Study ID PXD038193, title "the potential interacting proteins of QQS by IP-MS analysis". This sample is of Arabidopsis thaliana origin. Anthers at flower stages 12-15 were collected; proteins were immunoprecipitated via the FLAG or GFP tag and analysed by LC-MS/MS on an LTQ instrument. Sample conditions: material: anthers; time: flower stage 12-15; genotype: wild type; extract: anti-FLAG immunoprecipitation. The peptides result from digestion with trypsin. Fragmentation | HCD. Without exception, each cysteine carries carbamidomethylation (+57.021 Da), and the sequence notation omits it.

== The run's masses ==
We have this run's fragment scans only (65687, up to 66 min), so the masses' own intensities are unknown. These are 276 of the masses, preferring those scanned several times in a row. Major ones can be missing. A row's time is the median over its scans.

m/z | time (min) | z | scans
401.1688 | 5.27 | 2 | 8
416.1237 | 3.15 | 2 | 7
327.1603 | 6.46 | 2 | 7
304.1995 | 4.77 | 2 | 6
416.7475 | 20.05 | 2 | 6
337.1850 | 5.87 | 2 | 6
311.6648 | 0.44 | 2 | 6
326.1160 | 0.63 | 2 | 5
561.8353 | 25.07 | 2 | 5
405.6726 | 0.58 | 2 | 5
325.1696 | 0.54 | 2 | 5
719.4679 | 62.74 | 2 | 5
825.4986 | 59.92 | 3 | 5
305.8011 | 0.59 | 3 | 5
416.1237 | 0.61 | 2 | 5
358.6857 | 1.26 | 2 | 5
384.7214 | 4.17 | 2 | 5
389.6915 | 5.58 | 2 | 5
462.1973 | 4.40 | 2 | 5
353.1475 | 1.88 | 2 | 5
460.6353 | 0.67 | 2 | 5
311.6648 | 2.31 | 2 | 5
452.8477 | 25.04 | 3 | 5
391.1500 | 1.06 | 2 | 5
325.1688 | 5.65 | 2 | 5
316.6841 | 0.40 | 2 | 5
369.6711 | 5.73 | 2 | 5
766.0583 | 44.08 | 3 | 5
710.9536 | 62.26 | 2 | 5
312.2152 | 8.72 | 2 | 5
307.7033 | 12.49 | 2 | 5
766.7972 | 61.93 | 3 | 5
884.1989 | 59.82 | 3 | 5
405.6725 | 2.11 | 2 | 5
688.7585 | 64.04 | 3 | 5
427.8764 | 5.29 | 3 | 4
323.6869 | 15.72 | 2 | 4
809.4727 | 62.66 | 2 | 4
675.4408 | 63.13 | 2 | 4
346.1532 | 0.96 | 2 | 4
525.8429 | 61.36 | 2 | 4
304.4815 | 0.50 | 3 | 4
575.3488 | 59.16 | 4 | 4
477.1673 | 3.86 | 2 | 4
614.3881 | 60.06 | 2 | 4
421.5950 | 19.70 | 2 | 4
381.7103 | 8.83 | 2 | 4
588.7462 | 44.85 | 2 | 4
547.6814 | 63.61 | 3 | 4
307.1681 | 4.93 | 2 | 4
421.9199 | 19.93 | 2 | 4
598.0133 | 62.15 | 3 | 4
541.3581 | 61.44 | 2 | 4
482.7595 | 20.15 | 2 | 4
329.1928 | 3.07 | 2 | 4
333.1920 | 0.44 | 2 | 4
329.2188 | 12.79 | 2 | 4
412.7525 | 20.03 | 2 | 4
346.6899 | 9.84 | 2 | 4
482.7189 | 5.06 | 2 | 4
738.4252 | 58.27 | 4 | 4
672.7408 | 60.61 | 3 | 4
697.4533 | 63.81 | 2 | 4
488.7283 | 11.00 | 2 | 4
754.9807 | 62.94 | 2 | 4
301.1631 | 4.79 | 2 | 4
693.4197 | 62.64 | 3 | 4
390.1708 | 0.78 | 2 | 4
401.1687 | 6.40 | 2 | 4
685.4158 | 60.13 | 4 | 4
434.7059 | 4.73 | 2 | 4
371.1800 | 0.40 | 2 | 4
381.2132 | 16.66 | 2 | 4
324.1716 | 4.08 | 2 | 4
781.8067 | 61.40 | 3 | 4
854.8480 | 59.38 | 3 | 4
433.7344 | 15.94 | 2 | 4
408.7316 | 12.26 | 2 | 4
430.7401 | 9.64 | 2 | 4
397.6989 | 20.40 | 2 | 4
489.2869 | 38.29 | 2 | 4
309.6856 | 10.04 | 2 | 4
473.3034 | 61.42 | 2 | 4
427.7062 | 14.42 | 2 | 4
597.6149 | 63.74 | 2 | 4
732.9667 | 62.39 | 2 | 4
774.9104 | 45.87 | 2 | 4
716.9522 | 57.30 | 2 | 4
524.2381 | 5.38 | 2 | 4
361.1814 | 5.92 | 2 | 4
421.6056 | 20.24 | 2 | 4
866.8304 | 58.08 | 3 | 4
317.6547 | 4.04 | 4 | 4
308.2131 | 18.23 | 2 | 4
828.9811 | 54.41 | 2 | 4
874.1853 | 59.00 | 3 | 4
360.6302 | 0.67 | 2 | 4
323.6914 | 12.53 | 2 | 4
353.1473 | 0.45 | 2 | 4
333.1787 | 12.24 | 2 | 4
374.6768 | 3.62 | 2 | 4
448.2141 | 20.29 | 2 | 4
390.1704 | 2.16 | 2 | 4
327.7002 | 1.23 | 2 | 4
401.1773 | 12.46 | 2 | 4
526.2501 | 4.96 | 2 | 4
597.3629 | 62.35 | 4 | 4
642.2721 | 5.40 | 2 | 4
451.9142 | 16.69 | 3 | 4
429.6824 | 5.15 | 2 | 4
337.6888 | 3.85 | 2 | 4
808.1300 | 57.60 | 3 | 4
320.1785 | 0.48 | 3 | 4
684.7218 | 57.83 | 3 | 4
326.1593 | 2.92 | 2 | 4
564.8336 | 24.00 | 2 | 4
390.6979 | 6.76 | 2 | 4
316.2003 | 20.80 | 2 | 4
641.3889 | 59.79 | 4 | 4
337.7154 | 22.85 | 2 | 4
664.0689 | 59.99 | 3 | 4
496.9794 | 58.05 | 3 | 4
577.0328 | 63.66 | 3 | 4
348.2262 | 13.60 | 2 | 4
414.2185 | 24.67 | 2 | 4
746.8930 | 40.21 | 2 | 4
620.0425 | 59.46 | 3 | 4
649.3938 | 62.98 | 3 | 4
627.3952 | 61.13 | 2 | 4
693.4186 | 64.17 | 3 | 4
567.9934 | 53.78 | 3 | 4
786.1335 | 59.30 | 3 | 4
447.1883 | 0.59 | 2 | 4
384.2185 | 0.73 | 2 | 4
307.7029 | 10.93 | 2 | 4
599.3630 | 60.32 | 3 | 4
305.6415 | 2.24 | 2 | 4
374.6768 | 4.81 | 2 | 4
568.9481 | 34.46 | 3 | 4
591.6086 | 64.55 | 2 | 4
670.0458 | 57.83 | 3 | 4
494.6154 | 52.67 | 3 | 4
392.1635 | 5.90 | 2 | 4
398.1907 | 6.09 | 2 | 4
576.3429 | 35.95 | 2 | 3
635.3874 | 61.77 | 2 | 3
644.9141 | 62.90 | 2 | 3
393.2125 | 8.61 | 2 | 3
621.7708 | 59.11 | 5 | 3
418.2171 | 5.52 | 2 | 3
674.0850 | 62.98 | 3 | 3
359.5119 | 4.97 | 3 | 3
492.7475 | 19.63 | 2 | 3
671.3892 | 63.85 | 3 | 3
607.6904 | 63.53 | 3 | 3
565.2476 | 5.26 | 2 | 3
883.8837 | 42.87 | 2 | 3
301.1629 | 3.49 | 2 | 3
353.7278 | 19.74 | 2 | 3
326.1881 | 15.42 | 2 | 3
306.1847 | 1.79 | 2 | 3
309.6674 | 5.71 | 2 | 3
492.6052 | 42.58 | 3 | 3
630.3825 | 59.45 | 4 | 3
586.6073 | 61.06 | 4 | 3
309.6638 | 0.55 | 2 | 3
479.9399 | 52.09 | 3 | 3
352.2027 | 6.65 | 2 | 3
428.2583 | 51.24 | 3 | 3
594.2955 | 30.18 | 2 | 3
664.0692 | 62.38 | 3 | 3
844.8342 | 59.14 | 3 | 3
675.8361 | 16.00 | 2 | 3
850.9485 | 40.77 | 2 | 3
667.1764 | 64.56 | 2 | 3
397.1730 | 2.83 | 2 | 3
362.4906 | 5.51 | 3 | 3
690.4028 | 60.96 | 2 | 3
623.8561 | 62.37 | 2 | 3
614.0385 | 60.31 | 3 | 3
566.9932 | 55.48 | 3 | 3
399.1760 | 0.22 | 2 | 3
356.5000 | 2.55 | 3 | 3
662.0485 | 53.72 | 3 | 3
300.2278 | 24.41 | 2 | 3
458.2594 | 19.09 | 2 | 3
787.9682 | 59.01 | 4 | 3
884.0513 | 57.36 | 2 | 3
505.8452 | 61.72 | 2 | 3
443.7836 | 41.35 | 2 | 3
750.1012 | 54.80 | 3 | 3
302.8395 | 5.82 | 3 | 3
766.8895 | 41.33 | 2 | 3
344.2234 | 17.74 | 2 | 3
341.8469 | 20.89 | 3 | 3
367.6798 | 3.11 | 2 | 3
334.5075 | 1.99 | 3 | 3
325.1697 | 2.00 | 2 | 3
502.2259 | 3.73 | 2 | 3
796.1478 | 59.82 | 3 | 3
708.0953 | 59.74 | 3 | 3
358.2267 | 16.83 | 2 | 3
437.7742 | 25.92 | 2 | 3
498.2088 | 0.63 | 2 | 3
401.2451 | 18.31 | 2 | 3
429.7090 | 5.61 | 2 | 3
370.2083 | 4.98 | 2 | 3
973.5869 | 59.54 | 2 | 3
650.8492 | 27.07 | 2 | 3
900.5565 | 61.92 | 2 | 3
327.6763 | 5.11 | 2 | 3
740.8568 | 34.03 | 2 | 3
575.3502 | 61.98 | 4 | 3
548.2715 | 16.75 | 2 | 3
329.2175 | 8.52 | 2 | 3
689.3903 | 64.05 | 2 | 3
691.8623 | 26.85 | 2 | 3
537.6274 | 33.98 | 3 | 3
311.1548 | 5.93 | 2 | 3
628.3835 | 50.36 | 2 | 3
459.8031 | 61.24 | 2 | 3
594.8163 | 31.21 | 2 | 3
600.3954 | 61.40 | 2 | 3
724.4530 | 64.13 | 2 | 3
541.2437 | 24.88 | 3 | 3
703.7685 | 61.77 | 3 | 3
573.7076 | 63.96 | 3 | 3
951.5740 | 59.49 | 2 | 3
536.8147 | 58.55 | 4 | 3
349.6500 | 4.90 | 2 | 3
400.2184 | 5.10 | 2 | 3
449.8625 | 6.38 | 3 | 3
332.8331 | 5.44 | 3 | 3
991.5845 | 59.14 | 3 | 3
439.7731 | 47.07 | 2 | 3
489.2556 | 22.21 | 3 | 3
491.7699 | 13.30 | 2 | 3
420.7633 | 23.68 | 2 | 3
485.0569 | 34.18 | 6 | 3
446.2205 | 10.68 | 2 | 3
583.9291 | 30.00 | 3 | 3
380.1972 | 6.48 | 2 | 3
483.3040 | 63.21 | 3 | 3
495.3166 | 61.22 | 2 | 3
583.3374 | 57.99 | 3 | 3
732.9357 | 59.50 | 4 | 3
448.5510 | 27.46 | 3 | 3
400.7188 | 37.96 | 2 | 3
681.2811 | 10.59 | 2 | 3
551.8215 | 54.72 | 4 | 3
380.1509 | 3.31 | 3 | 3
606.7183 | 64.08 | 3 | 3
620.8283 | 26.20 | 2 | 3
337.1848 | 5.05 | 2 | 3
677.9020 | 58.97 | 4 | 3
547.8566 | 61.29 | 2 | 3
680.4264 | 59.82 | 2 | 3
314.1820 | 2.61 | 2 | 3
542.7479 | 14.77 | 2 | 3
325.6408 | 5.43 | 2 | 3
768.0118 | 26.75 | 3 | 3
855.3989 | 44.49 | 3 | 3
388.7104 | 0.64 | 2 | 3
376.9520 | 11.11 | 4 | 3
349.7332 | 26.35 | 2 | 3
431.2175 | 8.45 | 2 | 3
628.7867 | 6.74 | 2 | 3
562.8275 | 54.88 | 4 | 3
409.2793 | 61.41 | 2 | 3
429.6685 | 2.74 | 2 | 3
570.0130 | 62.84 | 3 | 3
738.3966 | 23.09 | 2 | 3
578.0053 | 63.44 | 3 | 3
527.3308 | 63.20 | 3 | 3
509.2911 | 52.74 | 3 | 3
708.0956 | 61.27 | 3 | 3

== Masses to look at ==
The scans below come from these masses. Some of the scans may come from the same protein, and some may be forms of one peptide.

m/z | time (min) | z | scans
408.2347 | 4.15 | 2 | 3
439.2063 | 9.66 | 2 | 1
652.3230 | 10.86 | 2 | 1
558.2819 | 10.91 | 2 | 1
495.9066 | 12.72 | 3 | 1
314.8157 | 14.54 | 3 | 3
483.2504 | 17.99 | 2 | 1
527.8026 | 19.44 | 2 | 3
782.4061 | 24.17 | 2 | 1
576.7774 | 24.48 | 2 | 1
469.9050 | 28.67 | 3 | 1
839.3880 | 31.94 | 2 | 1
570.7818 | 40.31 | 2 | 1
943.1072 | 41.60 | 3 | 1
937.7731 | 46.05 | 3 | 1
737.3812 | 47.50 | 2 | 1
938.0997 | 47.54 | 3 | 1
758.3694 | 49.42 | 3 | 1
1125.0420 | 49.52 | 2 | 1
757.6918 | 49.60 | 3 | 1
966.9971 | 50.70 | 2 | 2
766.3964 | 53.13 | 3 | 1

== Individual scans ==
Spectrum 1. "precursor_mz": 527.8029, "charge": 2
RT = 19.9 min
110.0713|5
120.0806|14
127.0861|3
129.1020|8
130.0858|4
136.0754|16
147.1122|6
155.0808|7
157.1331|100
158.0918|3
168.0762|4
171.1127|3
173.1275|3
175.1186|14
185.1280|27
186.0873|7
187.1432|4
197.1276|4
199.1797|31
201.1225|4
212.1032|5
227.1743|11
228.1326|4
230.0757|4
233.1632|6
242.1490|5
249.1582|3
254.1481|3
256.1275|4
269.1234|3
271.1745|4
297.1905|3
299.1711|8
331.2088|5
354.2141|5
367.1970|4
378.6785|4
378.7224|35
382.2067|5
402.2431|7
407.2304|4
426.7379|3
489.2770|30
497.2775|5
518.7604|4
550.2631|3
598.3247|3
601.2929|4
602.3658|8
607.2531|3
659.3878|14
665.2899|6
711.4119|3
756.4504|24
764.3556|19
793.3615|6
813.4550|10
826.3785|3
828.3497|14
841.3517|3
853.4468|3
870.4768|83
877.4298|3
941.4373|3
Suggested sequence: AIGGPGLSAGVR
ID confidence: 0.99
Source protein: Probable 2,3-bisphosphoglycerate-independent phosphoglycerate mutase 2 (PGM2, Q9M9K1)
Peak assignments: y1 +R = 175.1186 | y3 +GV = 331.2088 | y4 +A = 402.2431 | y5 +S = 489.2770 | y6 +L = 602.3658 | y7 +G = 659.3878 | y8(2+) +P = 378.7224 | y9 +G = 813.4550 | y9(2+) = 407.2304 | y10 +G = 870.4768 | b2 +AI = 185.1280 | b3 +G = 242.1490 | b4 +G = 299.1711 | y1-NH3 = 158.0918 | y10-NH3 = 853.4468 | y10-H2O(2+) = 426.7379 | a2 = 157.1331 | a4 = 271.1745 | internal-GP-CO = 127.0861 | internal-GP = 155.0808 | internal-IG = 171.1127 | internal-LS-CO = 173.1275 | internal-LS = 201.1225 | internal-GGP = 212.1032 | internal-IGG = 228.1326 | internal-GGPG = 269.1234

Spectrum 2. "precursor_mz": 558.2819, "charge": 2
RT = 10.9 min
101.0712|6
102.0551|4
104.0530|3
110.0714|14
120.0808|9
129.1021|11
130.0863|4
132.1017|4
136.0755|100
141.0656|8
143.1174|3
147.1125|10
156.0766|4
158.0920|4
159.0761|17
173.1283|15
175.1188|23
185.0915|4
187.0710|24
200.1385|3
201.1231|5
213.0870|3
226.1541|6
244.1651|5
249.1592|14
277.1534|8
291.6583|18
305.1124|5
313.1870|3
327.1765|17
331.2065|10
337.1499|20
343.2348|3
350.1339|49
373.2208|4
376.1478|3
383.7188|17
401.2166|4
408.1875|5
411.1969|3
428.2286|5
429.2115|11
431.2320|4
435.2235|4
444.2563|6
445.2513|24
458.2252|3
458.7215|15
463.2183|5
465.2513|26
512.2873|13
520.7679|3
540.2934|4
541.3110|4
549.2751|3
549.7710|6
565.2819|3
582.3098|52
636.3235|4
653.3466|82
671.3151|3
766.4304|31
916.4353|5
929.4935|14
Suggested sequence: GEYLAHNGVR
ID confidence: 0.99
Source protein: Probable 2,3-bisphosphoglycerate-independent phosphoglycerate mutase 2 (PGM2, Q9M9K1)
Peak assignments: y1 +R = 175.1188 | y3 +GV = 331.2065 | y4 +N = 445.2513 | y5 +H = 582.3098 | y5(2+) = 291.6583 | y6 +A = 653.3466 | y6(2+) = 327.1765 | y7 +L = 766.4304 | y7(2+) = 383.7188 | y8 +Y = 929.4935 | y8(2+) = 465.2513 | b2 +GE = 187.0710 | b3 +Y = 350.1339 | b4 +L = 463.2183 | b6 +AH = 671.3151 | y1-NH3 = 158.0920 | y4-NH3 = 428.2286 | y5-NH3 = 565.2819 | y6-NH3 = 636.3235 | y9-H2O(2+) = 520.7679 | a2 = 159.0761 | a4 = 435.2235 | parent-H2O(2+) = 549.2751 | parent-NH3(2+) = 549.7710 | internal-YL-CO = 249.1592 | internal-YL = 277.1534 | imm E = 102.0551 | imm H = 110.0714 | imm Y = 136.0755

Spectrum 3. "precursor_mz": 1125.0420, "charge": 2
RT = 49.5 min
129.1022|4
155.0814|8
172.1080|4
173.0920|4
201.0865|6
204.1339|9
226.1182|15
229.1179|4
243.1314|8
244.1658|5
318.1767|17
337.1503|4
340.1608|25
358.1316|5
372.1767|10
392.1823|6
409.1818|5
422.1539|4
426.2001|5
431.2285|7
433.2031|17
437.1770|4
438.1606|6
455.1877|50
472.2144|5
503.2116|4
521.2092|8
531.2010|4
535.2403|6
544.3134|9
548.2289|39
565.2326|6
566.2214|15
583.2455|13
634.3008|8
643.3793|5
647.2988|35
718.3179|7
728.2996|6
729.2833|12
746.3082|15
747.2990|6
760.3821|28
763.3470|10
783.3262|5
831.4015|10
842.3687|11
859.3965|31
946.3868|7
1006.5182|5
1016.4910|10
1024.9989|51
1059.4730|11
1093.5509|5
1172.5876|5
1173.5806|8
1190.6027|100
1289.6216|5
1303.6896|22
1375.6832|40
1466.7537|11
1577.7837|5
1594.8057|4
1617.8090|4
Suggested sequence: AEPGANDQYLPSFVIVDDNGK
ID confidence: 0.99
Source protein: Probable 2,3-bisphosphoglycerate-independent phosphoglycerate mutase 2 (PGM2, Q9M9K1)
Peak assignments: y2 +GK = 204.1339 | y3 +N = 318.1767 | y4 +D = 433.2031 | y5 +D = 548.2289 | y6 +V = 647.2988 | y7 +I = 760.3821 | y9 +FV = 1006.5182 | y10 +S = 1093.5509 | y11 +P = 1190.6027 | y12 +L = 1303.6896 | y13 +Y = 1466.7537 | y14 +Q = 1594.8057 | y19(2+) = 1024.9989 | b2 +AE = 201.0865 | b5 +PGA = 426.2001 | b8 +NDQ = 783.3262 | b9 +Y = 946.3868 | b10 +L = 1059.4730 | y1-H2O = 129.1022 | y5-NH3 = 531.2010 | y11-H2O = 1172.5876 | y11-NH3 = 1173.5806 | y14-NH3 = 1577.7837 | y19-NH3(2+) = 1016.4910 | b4-H2O = 337.1503 | a2 = 173.0920 | internal-PG = 155.0814 | internal-PGA = 226.1182 | internal-PGAN = 340.1608 | internal-PSFV = 431.2285 | internal-PGAND = 455.1877 | internal-PSFVI = 544.3134 | internal-PGANDQ = 583.2455 | internal-PSFVIV = 643.3793

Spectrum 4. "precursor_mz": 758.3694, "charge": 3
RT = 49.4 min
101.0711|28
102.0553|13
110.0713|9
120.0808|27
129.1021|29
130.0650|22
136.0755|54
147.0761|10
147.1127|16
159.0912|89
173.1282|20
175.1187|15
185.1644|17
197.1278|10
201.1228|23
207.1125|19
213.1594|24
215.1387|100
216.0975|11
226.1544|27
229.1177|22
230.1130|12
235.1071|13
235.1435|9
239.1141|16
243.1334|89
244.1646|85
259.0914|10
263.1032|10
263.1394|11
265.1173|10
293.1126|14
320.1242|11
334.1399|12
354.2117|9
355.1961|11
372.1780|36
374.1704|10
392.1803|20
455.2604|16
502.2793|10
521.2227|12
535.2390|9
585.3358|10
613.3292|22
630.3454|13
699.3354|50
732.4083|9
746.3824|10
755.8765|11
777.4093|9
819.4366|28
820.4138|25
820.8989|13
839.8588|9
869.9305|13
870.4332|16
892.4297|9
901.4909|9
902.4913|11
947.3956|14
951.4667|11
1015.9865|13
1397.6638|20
Suggested sequence: LEEYVEIPSDSGISFNVQPK, carrying a sodium ion in place of a proton (+21.982 Da) at an undetermined site
ID confidence: 0.90
Source protein: Probable 2,3-bisphosphoglycerate-independent phosphoglycerate mutase 2 (PGM2, Q9M9K1) (or a close relative)
Peak assignments: y1 +K = 147.1127 | y2 +P = 244.1646 | y5 +NVQ = 585.3358 | y6 +F = 732.4083 | y7 +S = 819.4366 | y13 = 1397.6638 | y13(2+) = 699.3354 | y14(2+) +I = 755.8765 | y16(2+) +VE = 869.9305 | y17(2+) +Y = 951.4667 | y18(2+) +E = 1015.9865 | b2 +LE = 243.1334 | b3 +E = 372.1780 | b4 +Y = 535.2390 | y1-H2O = 129.1021 | y2-H2O = 226.1544 | y3-H2O = 354.2117 | y3-NH3 = 355.1961 | a2 = 215.1387 | internal-IS-CO = 173.1282 | internal-IS = 201.1228 | internal-SF-CO = 207.1125 | internal-VE = 229.1177 | internal-SF = 235.1071 | internal-YV-CO = 235.1435 | internal-EE = 259.0914 | internal-YV = 263.1394 | internal-EY-CO = 265.1173 | internal-EY = 293.1126 | internal-EYV-H2O = 374.1704 | internal-EYV = 392.1803 | internal-EEYV = 521.2227 | imm Q = 101.0711 | imm E = 102.0553 | imm F = 120.0808 | imm Y = 136.0755 | y16(2+) 13C = 870.4332

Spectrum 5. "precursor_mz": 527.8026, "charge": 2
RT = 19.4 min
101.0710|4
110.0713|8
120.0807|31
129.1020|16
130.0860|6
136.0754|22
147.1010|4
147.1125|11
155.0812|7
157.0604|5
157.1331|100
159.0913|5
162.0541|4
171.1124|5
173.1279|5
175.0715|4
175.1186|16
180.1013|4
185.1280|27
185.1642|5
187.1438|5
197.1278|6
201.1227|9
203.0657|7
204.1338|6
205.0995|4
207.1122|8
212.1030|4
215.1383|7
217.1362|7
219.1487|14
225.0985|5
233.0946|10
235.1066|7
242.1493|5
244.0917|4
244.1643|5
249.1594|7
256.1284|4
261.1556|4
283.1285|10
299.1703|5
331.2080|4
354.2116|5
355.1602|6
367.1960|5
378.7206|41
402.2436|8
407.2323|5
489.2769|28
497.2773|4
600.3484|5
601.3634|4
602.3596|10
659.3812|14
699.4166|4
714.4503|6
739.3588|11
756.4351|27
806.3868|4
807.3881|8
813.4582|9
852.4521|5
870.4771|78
The same precursor as scan 1. Shared peaks include scan 1's y4, y5, y6, y7, y8(2+), y9, y9(2+) and y10.
Suggested sequence: AIGGPGLSAGVR
ID confidence: 0.99
Source protein: Probable 2,3-bisphosphoglycerate-independent phosphoglycerate mutase 2 (PGM2, Q9M9K1)
Peak assignments: y1 +R = 175.1186 | y3 +GV = 331.2080 | y4 +A = 402.2436 | y5 +S = 489.2769 | y6 +L = 602.3596 | y7 +G = 659.3812 | y8 +P = 756.4351 | y8(2+) = 378.7206 | y9 +G = 813.4582 | y9(2+) = 407.2323 | y10 +G = 870.4771 | b2 +AI = 185.1280 | b3 +G = 242.1493 | b4 +G = 299.1703 | a2 = 157.1331 | internal-GP = 155.0812 | internal-IG = 171.1124 | internal-LS-CO = 173.1279 | internal-LS = 201.1227 | internal-GGP = 212.1030

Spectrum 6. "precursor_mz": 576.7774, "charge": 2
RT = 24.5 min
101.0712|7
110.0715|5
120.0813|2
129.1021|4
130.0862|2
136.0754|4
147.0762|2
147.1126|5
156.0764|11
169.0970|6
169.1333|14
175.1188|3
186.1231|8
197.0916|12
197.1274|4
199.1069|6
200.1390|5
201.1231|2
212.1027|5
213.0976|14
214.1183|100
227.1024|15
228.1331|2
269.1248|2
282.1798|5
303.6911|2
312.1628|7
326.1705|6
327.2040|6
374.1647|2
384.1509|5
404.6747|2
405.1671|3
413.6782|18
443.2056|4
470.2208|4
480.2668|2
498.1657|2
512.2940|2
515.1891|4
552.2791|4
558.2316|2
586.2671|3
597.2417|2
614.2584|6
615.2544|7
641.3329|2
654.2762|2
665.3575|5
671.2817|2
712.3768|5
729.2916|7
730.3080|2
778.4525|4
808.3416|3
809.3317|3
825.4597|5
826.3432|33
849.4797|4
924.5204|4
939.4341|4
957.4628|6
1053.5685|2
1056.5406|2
Suggested sequence: VNLPNGDMVGH
ID confidence: 0.50
Lower-ranked matches: VNIPNGDMVGH (confidence 0.50)
Source protein: Probable 2,3-bisphosphoglycerate-independent phosphoglycerate mutase 2 (PGM2, Q9M9K1) (or a close relative)
Peak assignments, assuming the first: y1 +H = 156.0764 | y2 +G = 213.0976 | y3 +V = 312.1628 | y4 +M = 443.2056 | y5 +D = 558.2316 | y6 +G = 615.2544 | y7 +N = 729.2916 | y8 +P = 826.3432 | y8(2+) = 413.6782 | y9 +L = 939.4341 | y9(2+) = 470.2208 | b2 +VN = 214.1183 | b3 +L = 327.2040 | y6-H2O = 597.2417 | y8-H2O = 808.3416 | y8-H2O(2+) = 404.6747 | y8-NH3(2+) = 405.1671 | b2-NH3 = 197.0916 | a2 = 186.1231 | internal-NL-CO = 200.1390 | internal-PN = 212.1027 | internal-NL = 228.1331 | internal-PNG = 269.1248 | internal-PNGD = 384.1509 | internal-PNGDM = 515.1891 | internal-PNGDMV = 614.2584 | imm H = 110.0715

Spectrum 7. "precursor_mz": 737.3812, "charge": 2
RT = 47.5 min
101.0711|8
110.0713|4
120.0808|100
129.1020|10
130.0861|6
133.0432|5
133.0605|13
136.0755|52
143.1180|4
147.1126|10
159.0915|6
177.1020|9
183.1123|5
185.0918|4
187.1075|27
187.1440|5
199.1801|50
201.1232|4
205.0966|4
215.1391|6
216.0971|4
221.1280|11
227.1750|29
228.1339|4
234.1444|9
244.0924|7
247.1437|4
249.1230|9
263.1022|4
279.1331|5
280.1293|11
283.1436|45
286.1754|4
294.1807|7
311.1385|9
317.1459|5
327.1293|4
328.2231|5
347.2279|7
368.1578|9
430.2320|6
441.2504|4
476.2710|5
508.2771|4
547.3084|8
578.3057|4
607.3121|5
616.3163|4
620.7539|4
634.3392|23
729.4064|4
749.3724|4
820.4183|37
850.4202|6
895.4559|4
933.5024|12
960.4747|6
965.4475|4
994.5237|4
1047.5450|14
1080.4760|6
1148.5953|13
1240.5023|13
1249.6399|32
Suggested sequence: AVGPIVDGDAVVTFN
ID confidence: 0.55
Lower-ranked matches: something else (confidence 0.45)
Source protein: Probable 2,3-bisphosphoglycerate-independent phosphoglycerate mutase 2 (PGM2, Q9M9K1) (or a close relative), if the peptide is right
Peak assignments: y1 +N = 133.0605 | y2 +F = 280.1293 | b3 +AVG = 228.1339 | b10 = 895.4559 | b11 +V = 994.5237 | y2-NH3 = 263.1022 | a2 = 143.1180 | imm F = 120.0808

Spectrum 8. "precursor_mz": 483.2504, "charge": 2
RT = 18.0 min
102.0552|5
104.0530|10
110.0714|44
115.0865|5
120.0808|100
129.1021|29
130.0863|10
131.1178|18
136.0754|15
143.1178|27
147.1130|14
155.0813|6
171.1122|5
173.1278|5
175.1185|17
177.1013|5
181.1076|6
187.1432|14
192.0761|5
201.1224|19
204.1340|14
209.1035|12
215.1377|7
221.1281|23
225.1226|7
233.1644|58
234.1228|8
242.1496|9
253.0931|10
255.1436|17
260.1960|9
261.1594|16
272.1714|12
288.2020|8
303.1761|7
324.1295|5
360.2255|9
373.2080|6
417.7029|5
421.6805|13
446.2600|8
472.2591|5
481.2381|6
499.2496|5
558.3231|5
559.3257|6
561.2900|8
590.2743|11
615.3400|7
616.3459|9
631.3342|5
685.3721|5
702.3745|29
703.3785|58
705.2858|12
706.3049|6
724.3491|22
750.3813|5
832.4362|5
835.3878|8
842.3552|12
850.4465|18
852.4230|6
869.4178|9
Suggested sequence: LQYDGELK
ID confidence: 0.90
Source protein: Probable 2,3-bisphosphoglycerate-independent phosphoglycerate mutase 2 (PGM2, Q9M9K1) (or a close relative)
Peak assignments: y1 +K = 147.1130 | y2 +L = 260.1960 | y4 +GE = 446.2600 | y5 +D = 561.2900 | y6 +Y = 724.3491 | b2 +LQ = 242.1496 | b6 = 706.3049 | y1-H2O = 129.1021 | y1-NH3 = 130.0863 | y7-NH3 = 835.3878 | y7-H2O(2+) = 417.7029 | b2-NH3 = 225.1226 | imm E = 102.0552 | imm Y = 136.0754

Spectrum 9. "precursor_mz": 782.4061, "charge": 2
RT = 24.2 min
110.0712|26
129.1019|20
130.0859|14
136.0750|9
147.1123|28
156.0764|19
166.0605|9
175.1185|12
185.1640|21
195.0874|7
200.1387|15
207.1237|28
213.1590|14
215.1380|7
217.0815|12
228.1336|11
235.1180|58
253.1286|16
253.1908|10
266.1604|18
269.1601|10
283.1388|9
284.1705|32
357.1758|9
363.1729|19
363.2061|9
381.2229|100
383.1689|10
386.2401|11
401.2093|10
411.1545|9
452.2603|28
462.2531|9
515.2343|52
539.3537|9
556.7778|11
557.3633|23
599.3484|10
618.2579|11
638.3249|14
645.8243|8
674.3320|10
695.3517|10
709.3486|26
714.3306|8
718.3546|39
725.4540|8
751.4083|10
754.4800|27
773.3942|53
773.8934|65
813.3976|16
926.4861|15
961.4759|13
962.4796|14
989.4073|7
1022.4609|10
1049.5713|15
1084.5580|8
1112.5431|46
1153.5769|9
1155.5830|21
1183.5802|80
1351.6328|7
Suggested sequence: RGWDAQVLGEAPHK
ID confidence: 0.99
Source protein: Probable 2,3-bisphosphoglycerate-independent phosphoglycerate mutase 2 (PGM2, Q9M9K1) (or a close relative)
Peak assignments: y1 +K = 147.1123 | y2 +H = 284.1705 | y3 +P = 381.2229 | y4 +A = 452.2603 | y6 +GE = 638.3249 | y7 +L = 751.4083 | y10 +AQV = 1049.5713 | b4 = 515.2343 | b6 +AQ = 714.3306 | b7 +V = 813.3976 | b8 +L = 926.4861 | b10 +GE = 1112.5431 | b10(2+) = 556.7778 | b11 +A = 1183.5802 | b13(2+) +PH = 709.3486 | y1-H2O = 129.1019 | y1-NH3 = 130.0859 | y2-H2O = 266.1604 | y13-H2O(2+) = 695.3517 | a11 = 1155.5830 | parent-H2O(2+) = 773.3942 | parent-NH3(2+) = 773.8934 | internal-VL-CO = 185.1640 | internal-QV-CO = 200.1387 | internal-PH-CO = 207.1237 | internal-VL = 213.1590 | internal-QV = 228.1336 | internal-PH = 235.1180 | imm H = 110.0712

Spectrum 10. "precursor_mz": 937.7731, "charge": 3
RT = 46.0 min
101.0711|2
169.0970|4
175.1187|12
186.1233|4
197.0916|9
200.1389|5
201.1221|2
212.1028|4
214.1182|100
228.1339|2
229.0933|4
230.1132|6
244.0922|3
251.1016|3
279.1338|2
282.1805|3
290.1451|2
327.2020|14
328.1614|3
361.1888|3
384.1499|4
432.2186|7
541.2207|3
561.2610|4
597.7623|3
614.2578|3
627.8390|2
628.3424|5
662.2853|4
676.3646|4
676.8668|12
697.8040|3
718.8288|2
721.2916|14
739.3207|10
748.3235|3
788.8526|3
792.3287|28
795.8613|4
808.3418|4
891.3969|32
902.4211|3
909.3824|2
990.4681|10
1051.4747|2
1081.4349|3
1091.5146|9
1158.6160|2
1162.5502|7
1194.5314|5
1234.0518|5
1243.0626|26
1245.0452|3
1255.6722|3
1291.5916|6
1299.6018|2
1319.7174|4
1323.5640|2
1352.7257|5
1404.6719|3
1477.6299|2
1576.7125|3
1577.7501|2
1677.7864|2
Suggested sequence: VNLPNGDMVGHTGDIEATVVACEAADR
ID confidence: 0.99
Source protein: Probable 2,3-bisphosphoglycerate-independent phosphoglycerate mutase 2 (PGM2, Q9M9K1)
Peak assignments: y1 +R = 175.1187 | y2 +D = 290.1451 | y4 +AA = 432.2186 | y5 +E = 561.2610 | y6 +C = 721.2916 | y7 +A = 792.3287 | y8 +V = 891.3969 | y9 +V = 990.4681 | y10 +T = 1091.5146 | y11 +A = 1162.5502 | y12 +E = 1291.5916 | y13 +I = 1404.6719 | y15 +GD = 1576.7125 | y16 +T = 1677.7864 | y20(2+) = 1051.4747 | y23(2+) +NGD = 1194.5314 | y24(2+) +P = 1243.0626 | y25(2+) +L = 1299.6018 | b2 +VN = 214.1182 | b3 +L = 327.2020 | y24-H2O(2+) = 1234.0518 | b2-NH3 = 197.0916 | b18-H2O(2+) = 902.4211 | a2 = 186.1233 | internal-NL-CO = 200.1389 | internal-TV = 201.1221 | internal-PN = 212.1028 | internal-NL = 228.1339 | internal-PNGD = 384.1499 | internal-PNGDMV = 614.2578

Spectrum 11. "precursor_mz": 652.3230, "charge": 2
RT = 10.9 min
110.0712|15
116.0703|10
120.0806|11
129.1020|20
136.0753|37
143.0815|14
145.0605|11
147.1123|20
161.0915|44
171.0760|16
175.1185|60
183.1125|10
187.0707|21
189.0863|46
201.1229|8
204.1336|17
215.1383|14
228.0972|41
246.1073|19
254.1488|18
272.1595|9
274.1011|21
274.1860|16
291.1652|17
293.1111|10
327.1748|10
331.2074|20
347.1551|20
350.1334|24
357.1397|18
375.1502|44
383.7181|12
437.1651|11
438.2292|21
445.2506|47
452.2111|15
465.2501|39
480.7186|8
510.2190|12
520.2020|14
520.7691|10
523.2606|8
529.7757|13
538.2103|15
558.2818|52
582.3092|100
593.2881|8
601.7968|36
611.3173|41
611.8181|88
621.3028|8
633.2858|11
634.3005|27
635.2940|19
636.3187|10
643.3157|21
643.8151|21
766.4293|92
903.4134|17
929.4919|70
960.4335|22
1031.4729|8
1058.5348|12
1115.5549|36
Compared with scan 2, the neutral mass is about 188.08 Da heavier. The peaks in common include scan 2's y3, y4, y5, y6(2+), y7, y7(2+), y8 and y8(2+). Moved by the same mass: that scan's b2 to 375.1502 (b4 here), b3 to 538.2103 (b5 here).
Suggested sequence: TSGEYLAHNGVR
ID confidence: 0.99
Source protein: Probable 2,3-bisphosphoglycerate-independent phosphoglycerate mutase 2 (PGM2, Q9M9K1)
Peak assignments: y1 +R = 175.1185 | y2 +V = 274.1860 | y3 +G = 331.2074 | y4 +N = 445.2506 | y5 +H = 582.3092 | y6(2+) +A = 327.1748 | y7 +L = 766.4293 | y7(2+) = 383.7181 | y8 +Y = 929.4919 | y8(2+) = 465.2501 | y9 +E = 1058.5348 | y9(2+) = 529.7757 | y10 +G = 1115.5549 | y10(2+) = 558.2818 | y11(2+) +S = 601.7968 | b2 +TS = 189.0863 | b3 +G = 246.1073 | b4 +E = 375.1502 | b5 +Y = 538.2103 | y6-NH3 = 636.3187 | y9-H2O(2+) = 520.7691 | y11-NH3(2+) = 593.2881 | b2-H2O = 171.0760 | b3-H2O = 228.0972 | b4-H2O = 357.1397 | b5-H2O = 520.2020 | b6-H2O = 633.2858 | a2 = 161.0915 | a4 = 347.1551 | a5 = 510.2190 | parent-H2O(2+) = 643.3157 | internal-SG = 145.0605 | internal-GE = 187.0707 | internal-SGE = 274.1011 | internal-EY = 293.1111 | internal-GEY = 350.1334 | internal-SGEY = 437.1651 | imm H = 110.0712 | imm Y = 136.0753 | parent-H2O(2+) 13C = 643.8151

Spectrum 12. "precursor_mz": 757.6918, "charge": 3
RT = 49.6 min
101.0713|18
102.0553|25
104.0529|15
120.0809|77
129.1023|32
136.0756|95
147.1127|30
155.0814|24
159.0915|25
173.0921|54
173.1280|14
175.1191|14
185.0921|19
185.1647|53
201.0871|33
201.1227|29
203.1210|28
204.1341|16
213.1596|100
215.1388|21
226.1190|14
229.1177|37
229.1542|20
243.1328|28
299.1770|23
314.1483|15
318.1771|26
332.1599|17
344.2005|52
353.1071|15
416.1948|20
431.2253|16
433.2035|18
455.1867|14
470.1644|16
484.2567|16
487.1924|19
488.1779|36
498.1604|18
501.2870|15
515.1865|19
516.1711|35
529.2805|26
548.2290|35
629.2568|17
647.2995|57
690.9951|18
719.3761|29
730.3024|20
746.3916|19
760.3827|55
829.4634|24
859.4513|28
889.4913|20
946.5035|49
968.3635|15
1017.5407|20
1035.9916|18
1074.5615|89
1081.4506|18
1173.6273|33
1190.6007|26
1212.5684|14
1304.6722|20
Against scan 3, this peptide measures about 21.98 Da heavier. Shared peaks include scan 3's b2, y2, y3, y4, y5, y6, y7 and y11. Shifted by that mass, divided by the ion's charge: scan 3's b9 to 968.3635, b10 to 1081.4506, y19(2+) to 1035.9916.
Suggested sequence: AEPGANDQYLPSFVIVDDNGK with a sodium ion in place of a proton (+21.982 Da); the site is not settled
ID confidence: 0.90
Source protein: Probable 2,3-bisphosphoglycerate-independent phosphoglycerate mutase 2 (PGM2, Q9M9K1)
Peak assignments: y1 +K = 147.1127 | y2 +G = 204.1341 | y3 +N = 318.1771 | y4 +D = 433.2035 | y5 +D = 548.2290 | y6 +V = 647.2995 | y7 +I = 760.3827 | y8 +V = 859.4513 | y11 +PSF = 1190.6007 | y19(2+) = 1035.9916 | y19(3+) = 690.9951 | b2 +AE = 201.0871 | b9 = 968.3635 | b10 +L = 1081.4506 | y1-H2O = 129.1023 | a2 = 173.0921 | internal-PGA = 226.1190 | internal-PSF-H2O = 314.1483 | internal-PSF = 332.1599 | internal-PSFV = 431.2253 | imm Q = 101.0713 | imm E = 102.0553 | imm F = 120.0809 | imm Y = 136.0756

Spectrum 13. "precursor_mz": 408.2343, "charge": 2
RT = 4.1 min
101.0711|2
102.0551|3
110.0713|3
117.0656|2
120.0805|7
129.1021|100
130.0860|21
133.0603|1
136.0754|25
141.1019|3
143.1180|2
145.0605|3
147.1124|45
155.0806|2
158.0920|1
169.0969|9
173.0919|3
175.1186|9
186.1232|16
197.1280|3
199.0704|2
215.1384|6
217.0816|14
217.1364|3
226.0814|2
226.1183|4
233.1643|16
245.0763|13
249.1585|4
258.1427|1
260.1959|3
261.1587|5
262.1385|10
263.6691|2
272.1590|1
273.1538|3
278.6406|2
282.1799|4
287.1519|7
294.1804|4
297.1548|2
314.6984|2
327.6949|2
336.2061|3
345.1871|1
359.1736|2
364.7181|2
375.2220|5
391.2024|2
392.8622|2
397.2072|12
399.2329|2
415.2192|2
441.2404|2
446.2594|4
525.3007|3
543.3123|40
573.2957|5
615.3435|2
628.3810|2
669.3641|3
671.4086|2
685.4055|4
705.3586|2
Suggested sequence: SGKPALDK
ID confidence: 0.99
Source protein: Probable 2,3-bisphosphoglycerate-independent phosphoglycerate mutase 2 (PGM2, Q9M9K1) (or a close relative)
Peak assignments: y1 +K = 147.1124 | y2 +D = 262.1385 | y3 +L = 375.2220 | y4 +A = 446.2594 | y5 +P = 543.3123 | y5(2+) = 272.1590 | y6 +K = 671.4086 | y6(2+) = 336.2061 | y7(2+) +G = 364.7181 | b2 +SG = 145.0605 | b3 +K = 273.1538 | b5 +PA = 441.2404 | y1-H2O = 129.1021 | y1-NH3 = 130.0860 | y5-H2O = 525.3007 | y6-NH3(2+) = 327.6949 | a2 = 117.0656 | parent-H2O(2+) = 399.2329 | internal-PAL = 282.1799 | internal-PALD = 397.2072

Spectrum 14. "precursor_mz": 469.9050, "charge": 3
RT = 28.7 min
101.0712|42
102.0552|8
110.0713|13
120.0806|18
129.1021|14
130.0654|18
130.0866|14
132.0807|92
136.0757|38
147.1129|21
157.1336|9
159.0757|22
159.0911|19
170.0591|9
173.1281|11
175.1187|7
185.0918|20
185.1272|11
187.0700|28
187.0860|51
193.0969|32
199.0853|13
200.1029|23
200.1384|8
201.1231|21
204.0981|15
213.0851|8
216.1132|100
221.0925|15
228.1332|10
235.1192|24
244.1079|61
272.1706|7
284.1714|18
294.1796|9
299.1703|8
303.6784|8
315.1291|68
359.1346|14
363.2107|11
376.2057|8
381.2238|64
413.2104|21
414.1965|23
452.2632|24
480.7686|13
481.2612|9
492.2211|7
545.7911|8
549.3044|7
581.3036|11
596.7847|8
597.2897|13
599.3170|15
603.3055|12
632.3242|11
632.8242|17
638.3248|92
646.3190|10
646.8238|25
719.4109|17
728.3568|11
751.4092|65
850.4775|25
Relative to scan 9, the neutral mass is about 156.10 Da lighter. The peaks in common include that scan's y1, y2, y3, y4, y6 and y7. Shifted by that mass: that scan's b4 to 359.1346 (b3 here).
Suggested sequence: GWDAQVLGEAPHK
ID confidence: 0.99
Source protein: Probable 2,3-bisphosphoglycerate-independent phosphoglycerate mutase 2 (PGM2, Q9M9K1) (or a close relative)
Peak assignments: y1 +K = 147.1129 | y2 +H = 284.1714 | y3 +P = 381.2238 | y4 +A = 452.2632 | y5 +E = 581.3036 | y6 +G = 638.3248 | y7 +L = 751.4092 | y7(2+) = 376.2057 | y8 +V = 850.4775 | b2 +GW = 244.1079 | b3 +D = 359.1346 | y1-H2O = 129.1021 | y1-NH3 = 130.0866 | y3-H2O = 363.2107 | y9-H2O(2+) = 480.7686 | y9-NH3(2+) = 481.2612 | a2 = 216.1132 | internal-AQV = 299.1703 | internal-DAQ = 315.1291 | internal-DAQV = 414.1965 | imm Q = 101.0712 | imm E = 102.0552 | imm H = 110.0713 | imm W = 159.0911

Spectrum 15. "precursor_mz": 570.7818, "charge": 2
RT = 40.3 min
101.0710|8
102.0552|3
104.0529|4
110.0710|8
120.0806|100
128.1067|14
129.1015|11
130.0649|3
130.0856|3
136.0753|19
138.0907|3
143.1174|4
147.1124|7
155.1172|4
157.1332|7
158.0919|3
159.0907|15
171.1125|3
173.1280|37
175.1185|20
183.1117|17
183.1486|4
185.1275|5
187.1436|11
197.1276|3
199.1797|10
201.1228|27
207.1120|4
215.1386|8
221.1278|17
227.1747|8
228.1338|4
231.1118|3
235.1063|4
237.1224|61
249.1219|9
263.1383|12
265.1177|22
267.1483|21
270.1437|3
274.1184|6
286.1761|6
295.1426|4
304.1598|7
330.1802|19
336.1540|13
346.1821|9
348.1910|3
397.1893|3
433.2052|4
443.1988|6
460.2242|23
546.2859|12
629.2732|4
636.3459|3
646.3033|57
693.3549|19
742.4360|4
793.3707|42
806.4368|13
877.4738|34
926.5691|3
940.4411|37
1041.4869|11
Suggested sequence: VTFFWNGNR
ID confidence: 0.99
Source protein: Probable 2,3-bisphosphoglycerate-independent phosphoglycerate mutase 2 (PGM2, Q9M9K1) (or a close relative)
Peak assignments: y1 +R = 175.1185 | y3 +GN = 346.1821 | y4 +N = 460.2242 | y5 +W = 646.3033 | y6 +F = 793.3707 | y6(2+) = 397.1893 | y7 +F = 940.4411 | y8 +T = 1041.4869 | b2 +VT = 201.1228 | b3 +F = 348.1910 | y1-NH3 = 158.0919 | y4-NH3 = 443.1988 | y5-NH3 = 629.2732 | b2-H2O = 183.1117 | b3-H2O = 330.1802 | a2 = 173.1280 | internal-TF-CO = 221.1278 | internal-TF-H2O = 231.1118 | internal-TF = 249.1219 | internal-FF-CO = 267.1483 | internal-FF = 295.1426 | imm F = 120.0806 | imm W = 159.0907

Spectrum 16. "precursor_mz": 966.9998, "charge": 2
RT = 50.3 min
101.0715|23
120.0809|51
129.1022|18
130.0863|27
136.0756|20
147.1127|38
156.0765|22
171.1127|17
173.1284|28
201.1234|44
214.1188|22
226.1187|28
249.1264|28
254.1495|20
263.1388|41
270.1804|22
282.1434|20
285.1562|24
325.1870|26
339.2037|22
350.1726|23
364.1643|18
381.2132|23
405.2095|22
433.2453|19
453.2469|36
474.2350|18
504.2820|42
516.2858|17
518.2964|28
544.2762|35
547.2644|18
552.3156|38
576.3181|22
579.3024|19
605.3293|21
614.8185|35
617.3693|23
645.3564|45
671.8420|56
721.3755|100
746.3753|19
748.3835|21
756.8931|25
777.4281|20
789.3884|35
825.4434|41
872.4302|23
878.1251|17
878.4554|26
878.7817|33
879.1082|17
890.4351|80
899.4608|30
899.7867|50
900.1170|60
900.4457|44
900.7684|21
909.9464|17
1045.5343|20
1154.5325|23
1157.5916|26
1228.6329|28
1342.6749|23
Suggested sequence: FRQDIETPGLANVAATVM
ID confidence: 0.99
Source protein: Probable 2,3-bisphosphoglycerate-independent phosphoglycerate mutase 2 (PGM2, Q9M9K1)
Peak assignments: y2 +VM = 249.1264 | y3 +T = 350.1726 | b4 = 547.2644 | b6 +IE = 789.3884 | b7 +T = 890.4351 | b10 +PGL = 1157.5916 | b10(2+) = 579.3024 | b11 +A = 1228.6329 | b11(2+) = 614.8185 | b12 +N = 1342.6749 | b12(2+) = 671.8420 | b13(2+) +V = 721.3755 | b14(2+) +A = 756.8931 | y5-H2O = 474.2350 | b7-H2O = 872.4302 | b14-NH3(2+) = 748.3835 | internal-ANV = 285.1562 | internal-PGLA = 339.2037 | internal-PGLAN = 453.2469 | internal-PGLANV = 552.3156 | imm Q = 101.0715 | imm F = 120.0809

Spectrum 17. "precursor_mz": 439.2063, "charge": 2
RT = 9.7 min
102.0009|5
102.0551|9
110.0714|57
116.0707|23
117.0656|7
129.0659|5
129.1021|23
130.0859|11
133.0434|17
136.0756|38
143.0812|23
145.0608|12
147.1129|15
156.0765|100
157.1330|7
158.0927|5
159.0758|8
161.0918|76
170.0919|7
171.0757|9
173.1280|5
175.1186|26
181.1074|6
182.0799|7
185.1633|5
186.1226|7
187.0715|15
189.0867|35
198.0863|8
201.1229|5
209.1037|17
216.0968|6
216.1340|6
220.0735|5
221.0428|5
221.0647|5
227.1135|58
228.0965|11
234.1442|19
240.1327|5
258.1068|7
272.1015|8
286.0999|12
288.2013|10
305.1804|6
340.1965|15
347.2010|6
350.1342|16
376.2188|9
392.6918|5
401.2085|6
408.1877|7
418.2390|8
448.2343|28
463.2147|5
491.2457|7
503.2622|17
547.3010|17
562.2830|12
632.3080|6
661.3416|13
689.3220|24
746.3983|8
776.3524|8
Against scan 11, the neutral mass is about 426.23 Da lighter. Recurring here: that scan's b2. Moved by the same mass: scan 11's y5 to 156.0765 (y1 here), y7 to 340.1965 (y3 here), y8 to 503.2622 (y4 here), y9 to 632.3080 (y5 here), y10 to 689.3220 (y6 here).
Suggested sequence: TSGEYLAH
ID confidence: 0.99
Source protein: Probable 2,3-bisphosphoglycerate-independent phosphoglycerate mutase 2 (PGM2, Q9M9K1)
Peak assignments: y1 +H = 156.0765 | y2 +A = 227.1135 | y3 +L = 340.1965 | y4 +Y = 503.2622 | y5 +E = 632.3080 | y6 +G = 689.3220 | y7 +S = 776.3524 | b2 +TS = 189.0867 | y2-H2O = 209.1037 | b2-H2O = 171.0757 | b3-H2O = 228.0965 | a2 = 161.0918 | internal-SG-CO = 117.0656 | internal-SG = 145.0608 | internal-GE-CO = 159.0758 | internal-GE = 187.0715 | internal-GEY = 350.1342 | internal-GEYL = 463.2147 | imm E = 102.0551 | imm H = 110.0714 | imm Y = 136.0756

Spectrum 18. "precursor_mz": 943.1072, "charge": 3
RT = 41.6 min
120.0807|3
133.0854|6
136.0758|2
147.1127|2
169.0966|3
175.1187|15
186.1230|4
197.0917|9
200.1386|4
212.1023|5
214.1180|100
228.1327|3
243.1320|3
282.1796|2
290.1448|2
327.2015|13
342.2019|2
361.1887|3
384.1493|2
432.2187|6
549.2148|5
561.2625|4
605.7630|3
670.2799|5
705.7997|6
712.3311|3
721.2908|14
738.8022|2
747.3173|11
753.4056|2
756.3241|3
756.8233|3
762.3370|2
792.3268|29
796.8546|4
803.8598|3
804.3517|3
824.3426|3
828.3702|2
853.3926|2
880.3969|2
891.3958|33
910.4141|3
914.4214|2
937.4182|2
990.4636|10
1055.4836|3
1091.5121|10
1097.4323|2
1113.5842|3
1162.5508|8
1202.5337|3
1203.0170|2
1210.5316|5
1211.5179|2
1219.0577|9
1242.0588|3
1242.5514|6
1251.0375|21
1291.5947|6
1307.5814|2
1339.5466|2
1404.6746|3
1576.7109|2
Compared with scan 10, the neutral mass is about 16.00 Da heavier. Recurring here: that scan's y7, y8, y9, y10, y11, y12, y13 and y15. Moved by the same mass, divided by the ion's charge: scan 10's y23(2+) to 1202.5337, y25(2+) to 1307.5814.
Suggested sequence: VNLPNGDM(ox)VGHTGDIEATVVACEAADR
ID confidence: 0.99
Source protein: Probable 2,3-bisphosphoglycerate-independent phosphoglycerate mutase 2 (PGM2, Q9M9K1)
Peak assignments: y1 +R = 175.1187 | y2 +D = 290.1448 | y4 +AA = 432.2187 | y5 +E = 561.2625 | y6 +C = 721.2908 | y7 +A = 792.3268 | y8 +V = 891.3958 | y9 +V = 990.4636 | y10 +T = 1091.5121 | y11 +A = 1162.5508 | y12 +E = 1291.5947 | y13 +I = 1404.6746 | y15 +GD = 1576.7109 | y23(2+) = 1202.5337 | y25(2+) +LP = 1307.5814 | b2 +VN = 214.1180 | b3 +L = 327.2015 | b2-NH3 = 197.0917 | b18-H2O(2+) = 910.4141 | a2 = 186.1230 | parent-NH3(3+) = 937.4182 | internal-NL-CO = 200.1386 | internal-PN = 212.1023 | internal-NL = 228.1327 | internal-IE = 243.1320 | internal-PNGD = 384.1493

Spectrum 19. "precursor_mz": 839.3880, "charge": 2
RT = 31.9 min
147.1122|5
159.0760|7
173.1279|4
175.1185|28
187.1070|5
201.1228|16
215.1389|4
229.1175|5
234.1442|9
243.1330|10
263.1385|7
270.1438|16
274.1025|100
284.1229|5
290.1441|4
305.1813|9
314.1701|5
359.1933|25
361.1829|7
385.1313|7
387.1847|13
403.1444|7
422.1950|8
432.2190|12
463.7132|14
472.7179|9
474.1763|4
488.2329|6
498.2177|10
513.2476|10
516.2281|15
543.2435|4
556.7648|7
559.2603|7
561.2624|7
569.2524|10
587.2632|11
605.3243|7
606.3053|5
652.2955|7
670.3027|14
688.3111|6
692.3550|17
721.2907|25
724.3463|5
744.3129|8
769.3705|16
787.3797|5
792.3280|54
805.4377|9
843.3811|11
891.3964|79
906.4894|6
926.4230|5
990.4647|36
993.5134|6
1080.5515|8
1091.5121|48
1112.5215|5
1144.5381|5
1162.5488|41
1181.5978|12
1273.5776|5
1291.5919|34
Against scan 10, this peptide measures about 1133.54 Da lighter. Recurring here: that scan's y5, y6, y7, y8, y9, y10, y11 and y12.
Suggested sequence: TGDIEATVVACEAADR
ID confidence: 0.99
Source protein: Probable 2,3-bisphosphoglycerate-independent phosphoglycerate mutase 2 (PGM2, Q9M9K1)
Peak assignments: y1 +R = 175.1185 | y2 +D = 290.1441 | y3 +A = 361.1829 | y4 +A = 432.2190 | y5 +E = 561.2624 | y6 +C = 721.2907 | y7 +A = 792.3280 | y8 +V = 891.3964 | y9 +V = 990.4647 | y10 +T = 1091.5121 | y11 +A = 1162.5488 | y12 +E = 1291.5919 | b2 +TG = 159.0760 | b3 +D = 274.1025 | b4 +I = 387.1847 | b5 +E = 516.2281 | b6 +A = 587.2632 | b7 +T = 688.3111 | b8 +V = 787.3797 | y11-H2O = 1144.5381 | y12-H2O = 1273.5776 | b5-H2O = 498.2177 | b6-H2O = 569.2524 | b7-H2O = 670.3027 | b8-H2O = 769.3705 | a4 = 359.1933 | a5 = 488.2329 | internal-TV-CO = 173.1279 | internal-TV = 201.1228 | internal-IE-CO = 215.1389 | internal-DI = 229.1175 | internal-IE = 243.1330 | internal-IEA = 314.1701

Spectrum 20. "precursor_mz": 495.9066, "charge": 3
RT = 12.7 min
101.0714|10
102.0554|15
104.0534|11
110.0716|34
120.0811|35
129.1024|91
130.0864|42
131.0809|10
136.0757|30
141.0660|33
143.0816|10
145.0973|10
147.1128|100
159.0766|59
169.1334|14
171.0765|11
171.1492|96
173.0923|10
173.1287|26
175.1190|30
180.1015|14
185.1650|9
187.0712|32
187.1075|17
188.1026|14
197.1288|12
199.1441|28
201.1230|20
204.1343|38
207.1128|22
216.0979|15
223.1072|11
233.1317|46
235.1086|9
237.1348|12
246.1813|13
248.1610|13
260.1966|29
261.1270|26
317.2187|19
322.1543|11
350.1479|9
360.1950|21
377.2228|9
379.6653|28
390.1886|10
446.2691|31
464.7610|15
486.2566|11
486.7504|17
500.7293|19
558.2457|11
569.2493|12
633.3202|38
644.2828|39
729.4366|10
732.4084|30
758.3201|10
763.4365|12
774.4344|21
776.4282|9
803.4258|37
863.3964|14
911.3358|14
Suggested sequence: VVTADHGNAEDMVK
ID confidence: 0.99
Source protein: Probable 2,3-bisphosphoglycerate-independent phosphoglycerate mutase 2 (PGM2, Q9M9K1) (or a close relative)
Peak assignments: y1 +K = 147.1128 | y2 +V = 246.1813 | y3 +M = 377.2228 | y8 = 863.3964 | y9(2+) +H = 500.7293 | y10(2+) +D = 558.2457 | y12(2+) +TA = 644.2828 | b2 +VV = 199.1441 | b5 +TAD = 486.2566 | y1-H2O = 129.1024 | y1-NH3 = 130.0864 | y3-NH3 = 360.1950 | a2 = 171.1492 | imm E = 102.0554 | imm M = 104.0534 | imm H = 110.0716

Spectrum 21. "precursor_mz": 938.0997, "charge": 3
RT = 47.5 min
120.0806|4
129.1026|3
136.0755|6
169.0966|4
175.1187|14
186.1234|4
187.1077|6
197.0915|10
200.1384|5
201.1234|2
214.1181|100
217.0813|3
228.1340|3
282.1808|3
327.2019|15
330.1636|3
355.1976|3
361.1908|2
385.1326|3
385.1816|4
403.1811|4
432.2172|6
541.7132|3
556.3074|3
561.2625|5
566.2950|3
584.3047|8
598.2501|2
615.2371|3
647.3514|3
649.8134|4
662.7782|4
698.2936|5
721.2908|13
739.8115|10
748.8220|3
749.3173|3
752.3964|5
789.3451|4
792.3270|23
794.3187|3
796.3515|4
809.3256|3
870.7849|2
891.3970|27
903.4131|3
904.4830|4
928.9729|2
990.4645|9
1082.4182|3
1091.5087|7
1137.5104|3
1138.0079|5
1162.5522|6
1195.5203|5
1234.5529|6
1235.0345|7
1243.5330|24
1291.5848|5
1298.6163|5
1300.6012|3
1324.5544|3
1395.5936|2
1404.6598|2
Relative to scan 10, this peptide measures about 0.98 Da heavier. Shared peaks include scan 10's y6, y7, y8, y9, y10, y11, y12 and y13. Shifted by that mass, divided by the ion's charge: that scan's y24(2+) to 1243.5330.
Suggested sequence: VNLPN(deam)GDMVGHTGDIEATVVACEAADR
ID confidence: 0.85
Lower-ranked matches: something else (confidence 0.15)
Source protein: Probable 2,3-bisphosphoglycerate-independent phosphoglycerate mutase 2 (PGM2, Q9M9K1)
Peak assignments: y1 +R = 175.1187 | y4 +AAD = 432.2172 | y5 +E = 561.2625 | y6 +C = 721.2908 | y7 +A = 792.3270 | y8 +V = 891.3970 | y9 +V = 990.4645 | y10 +T = 1091.5087 | y11 +A = 1162.5522 | y12 +E = 1291.5848 | y13 +I = 1404.6598 | y22(2+) = 1137.5104 | y24(2+) +PN(deam) = 1243.5330 | b2 +VN = 214.1181 | b3 +L = 327.2019 | y24-H2O(2+) = 1234.5529 | y24-NH3(2+) = 1235.0345 | b2-NH3 = 197.0915 | b18-NH3(2+) = 903.4131 | a2 = 186.1234 | internal-NL-CO = 200.1384 | internal-TV = 201.1234 | internal-NL = 228.1340 | internal-PN(deam)GD = 385.1326 | y22(2+) 13C = 1138.0079

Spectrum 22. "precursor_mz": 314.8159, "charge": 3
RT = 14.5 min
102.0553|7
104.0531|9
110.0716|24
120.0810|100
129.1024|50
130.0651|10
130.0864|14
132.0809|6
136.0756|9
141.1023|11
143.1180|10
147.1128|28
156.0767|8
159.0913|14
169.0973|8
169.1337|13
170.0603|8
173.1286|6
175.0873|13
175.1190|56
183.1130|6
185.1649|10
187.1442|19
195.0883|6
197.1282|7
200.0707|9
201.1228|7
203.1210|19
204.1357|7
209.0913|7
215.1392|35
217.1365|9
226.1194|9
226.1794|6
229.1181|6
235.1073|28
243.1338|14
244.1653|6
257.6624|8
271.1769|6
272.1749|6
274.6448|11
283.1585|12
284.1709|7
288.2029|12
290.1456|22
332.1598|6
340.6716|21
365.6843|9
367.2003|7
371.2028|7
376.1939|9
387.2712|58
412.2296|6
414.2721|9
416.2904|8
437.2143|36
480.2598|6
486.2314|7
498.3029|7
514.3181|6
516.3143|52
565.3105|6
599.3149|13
Suggested sequence: DFDKFDR
ID confidence: 0.99
Source protein: Probable 2,3-bisphosphoglycerate-independent phosphoglycerate mutase 2 (PGM2, Q9M9K1) (or a close relative)
Peak assignments: y1 +R = 175.1190 | y2 +D = 290.1456 | y3 +F = 437.2143 | y4 +K = 565.3105 | y4(2+) = 283.1585 | y5(2+) +D = 340.6716 | y4-NH3(2+) = 274.6448 | y5-NH3(2+) = 332.1598 | a2 = 235.1073 | imm F = 120.0810

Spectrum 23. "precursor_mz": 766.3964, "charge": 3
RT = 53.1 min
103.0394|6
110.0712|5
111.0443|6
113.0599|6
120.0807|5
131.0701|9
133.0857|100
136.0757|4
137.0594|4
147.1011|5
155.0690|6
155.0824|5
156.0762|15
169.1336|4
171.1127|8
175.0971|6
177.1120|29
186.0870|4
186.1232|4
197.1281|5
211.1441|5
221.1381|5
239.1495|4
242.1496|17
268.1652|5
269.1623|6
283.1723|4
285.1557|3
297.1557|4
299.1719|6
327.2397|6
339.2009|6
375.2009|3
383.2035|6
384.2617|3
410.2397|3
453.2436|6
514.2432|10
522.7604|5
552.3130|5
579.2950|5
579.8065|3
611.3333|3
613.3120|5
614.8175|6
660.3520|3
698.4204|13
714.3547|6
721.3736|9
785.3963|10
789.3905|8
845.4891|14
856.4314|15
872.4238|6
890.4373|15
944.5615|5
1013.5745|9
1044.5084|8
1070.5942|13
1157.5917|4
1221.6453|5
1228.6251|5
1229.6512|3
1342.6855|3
Against scan 16, the neutral mass is about 364.18 Da heavier. Shared peaks include that scan's b6, b7, b10, b10(2+), b11, b11(2+), b12 and b13(2+). Shifted by that mass: that scan's y2 to 613.3120 (y5 here), y3 to 714.3547 (y6 here).
Suggested sequence: FRQDIETPGLANVAATVMNLH
ID confidence: 0.99
Source protein: Probable 2,3-bisphosphoglycerate-independent phosphoglycerate mutase 2 (PGM2, Q9M9K1)
Peak assignments: y1 +H = 156.0762 | y2 +L = 269.1623 | y3 +N = 383.2035 | y4 +M = 514.2432 | y5 +V = 613.3120 | y6 +T = 714.3547 | y7 +A = 785.3963 | y8 +A = 856.4314 | b5 = 660.3520 | b6 +E = 789.3905 | b7 +T = 890.4373 | b9 +PG = 1044.5084 | b9(2+) = 522.7604 | b10 +L = 1157.5917 | b10(2+) = 579.2950 | b11 +A = 1228.6251 | b11(2+) = 614.8175 | b12 +N = 1342.6855 | b13(2+) +V = 721.3736 | b7-H2O = 872.4238 | internal-GLA = 242.1496 | internal-PGL = 268.1652 | internal-ANV = 285.1557 | internal-LAN = 299.1719 | internal-PGLA = 339.2009 | internal-PGLAN = 453.2436 | internal-PGLANV = 552.3130 | imm H = 110.0712 | imm F = 120.0807

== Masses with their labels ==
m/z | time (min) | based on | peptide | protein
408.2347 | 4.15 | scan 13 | SGKPALDK | PGM2 (or a close relative)
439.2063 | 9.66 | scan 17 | TSGEYLAH | PGM2
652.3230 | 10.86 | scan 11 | TSGEYLAHNGVR | PGM2
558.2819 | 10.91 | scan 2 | GEYLAHNGVR | PGM2
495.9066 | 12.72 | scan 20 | VVTADHGNAEDMVK | PGM2 (or a close relative)
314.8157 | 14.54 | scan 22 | DFDKFDR | PGM2 (or a close relative)
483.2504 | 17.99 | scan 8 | LQYDGELK | PGM2 (or a close relative)
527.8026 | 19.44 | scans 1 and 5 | AIGGPGLSAGVR | PGM2
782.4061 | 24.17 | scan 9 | RGWDAQVLGEAPHK | PGM2 (or a close relative)
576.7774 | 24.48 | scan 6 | VNLPNGDMVGH (I or L uncertain) | PGM2 (or a close relative)
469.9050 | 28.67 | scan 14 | GWDAQVLGEAPHK | PGM2 (or a close relative)
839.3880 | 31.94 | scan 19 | TGDIEATVVACEAADR | PGM2
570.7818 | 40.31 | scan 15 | VTFFWNGNR | PGM2 (or a close relative)
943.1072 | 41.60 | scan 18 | VNLPNGDM(ox)VGHTGDIEATVVACEAADR | PGM2
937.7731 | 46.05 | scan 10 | VNLPNGDMVGHTGDIEATVVACEAADR | PGM2
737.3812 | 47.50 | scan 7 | AVGPIVDGDAVVTFN (uncertain) | PGM2 (or a close relative), if the peptide is right
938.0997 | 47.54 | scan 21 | VNLPN(deam)GDMVGHTGDIEATVVACEAADR | PGM2
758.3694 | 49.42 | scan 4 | LEEYVEIPSDSGISFNVQPK plus a sodium ion in place of a proton (+21.982 Da), site not determined | PGM2 (or a close relative)
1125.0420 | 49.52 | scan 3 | AEPGANDQYLPSFVIVDDNGK | PGM2
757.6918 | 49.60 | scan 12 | AEPGANDQYLPSFVIVDDNGK plus a sodium ion in place of a proton (+21.982 Da), site not determined | PGM2
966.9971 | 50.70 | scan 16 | FRQDIETPGLANVAATVM | PGM2
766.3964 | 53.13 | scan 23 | FRQDIETPGLANVAATVMNLH | PGM2

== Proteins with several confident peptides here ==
- Scans 1, 2, 3, 4, 5, 6, 8, 9, 10, 11, 12, 13, 14, 15, 16, 17, 18, 19, 20, 21, 22 and 23: 18 peptides of Probable 2,3-bisphosphoglycerate-independent phosphoglycerate mutase 2 (PGM2, Q9M9K1). These scans cover residues 224-237, 250-270, 302-308, 320-327, 342-353, 366-374, 382-401, 425-451, 468-481, 485-492 and 510-542 of its 560 residues. 9 of the peptides could also come from a close relative. Scan 7 may belong here too.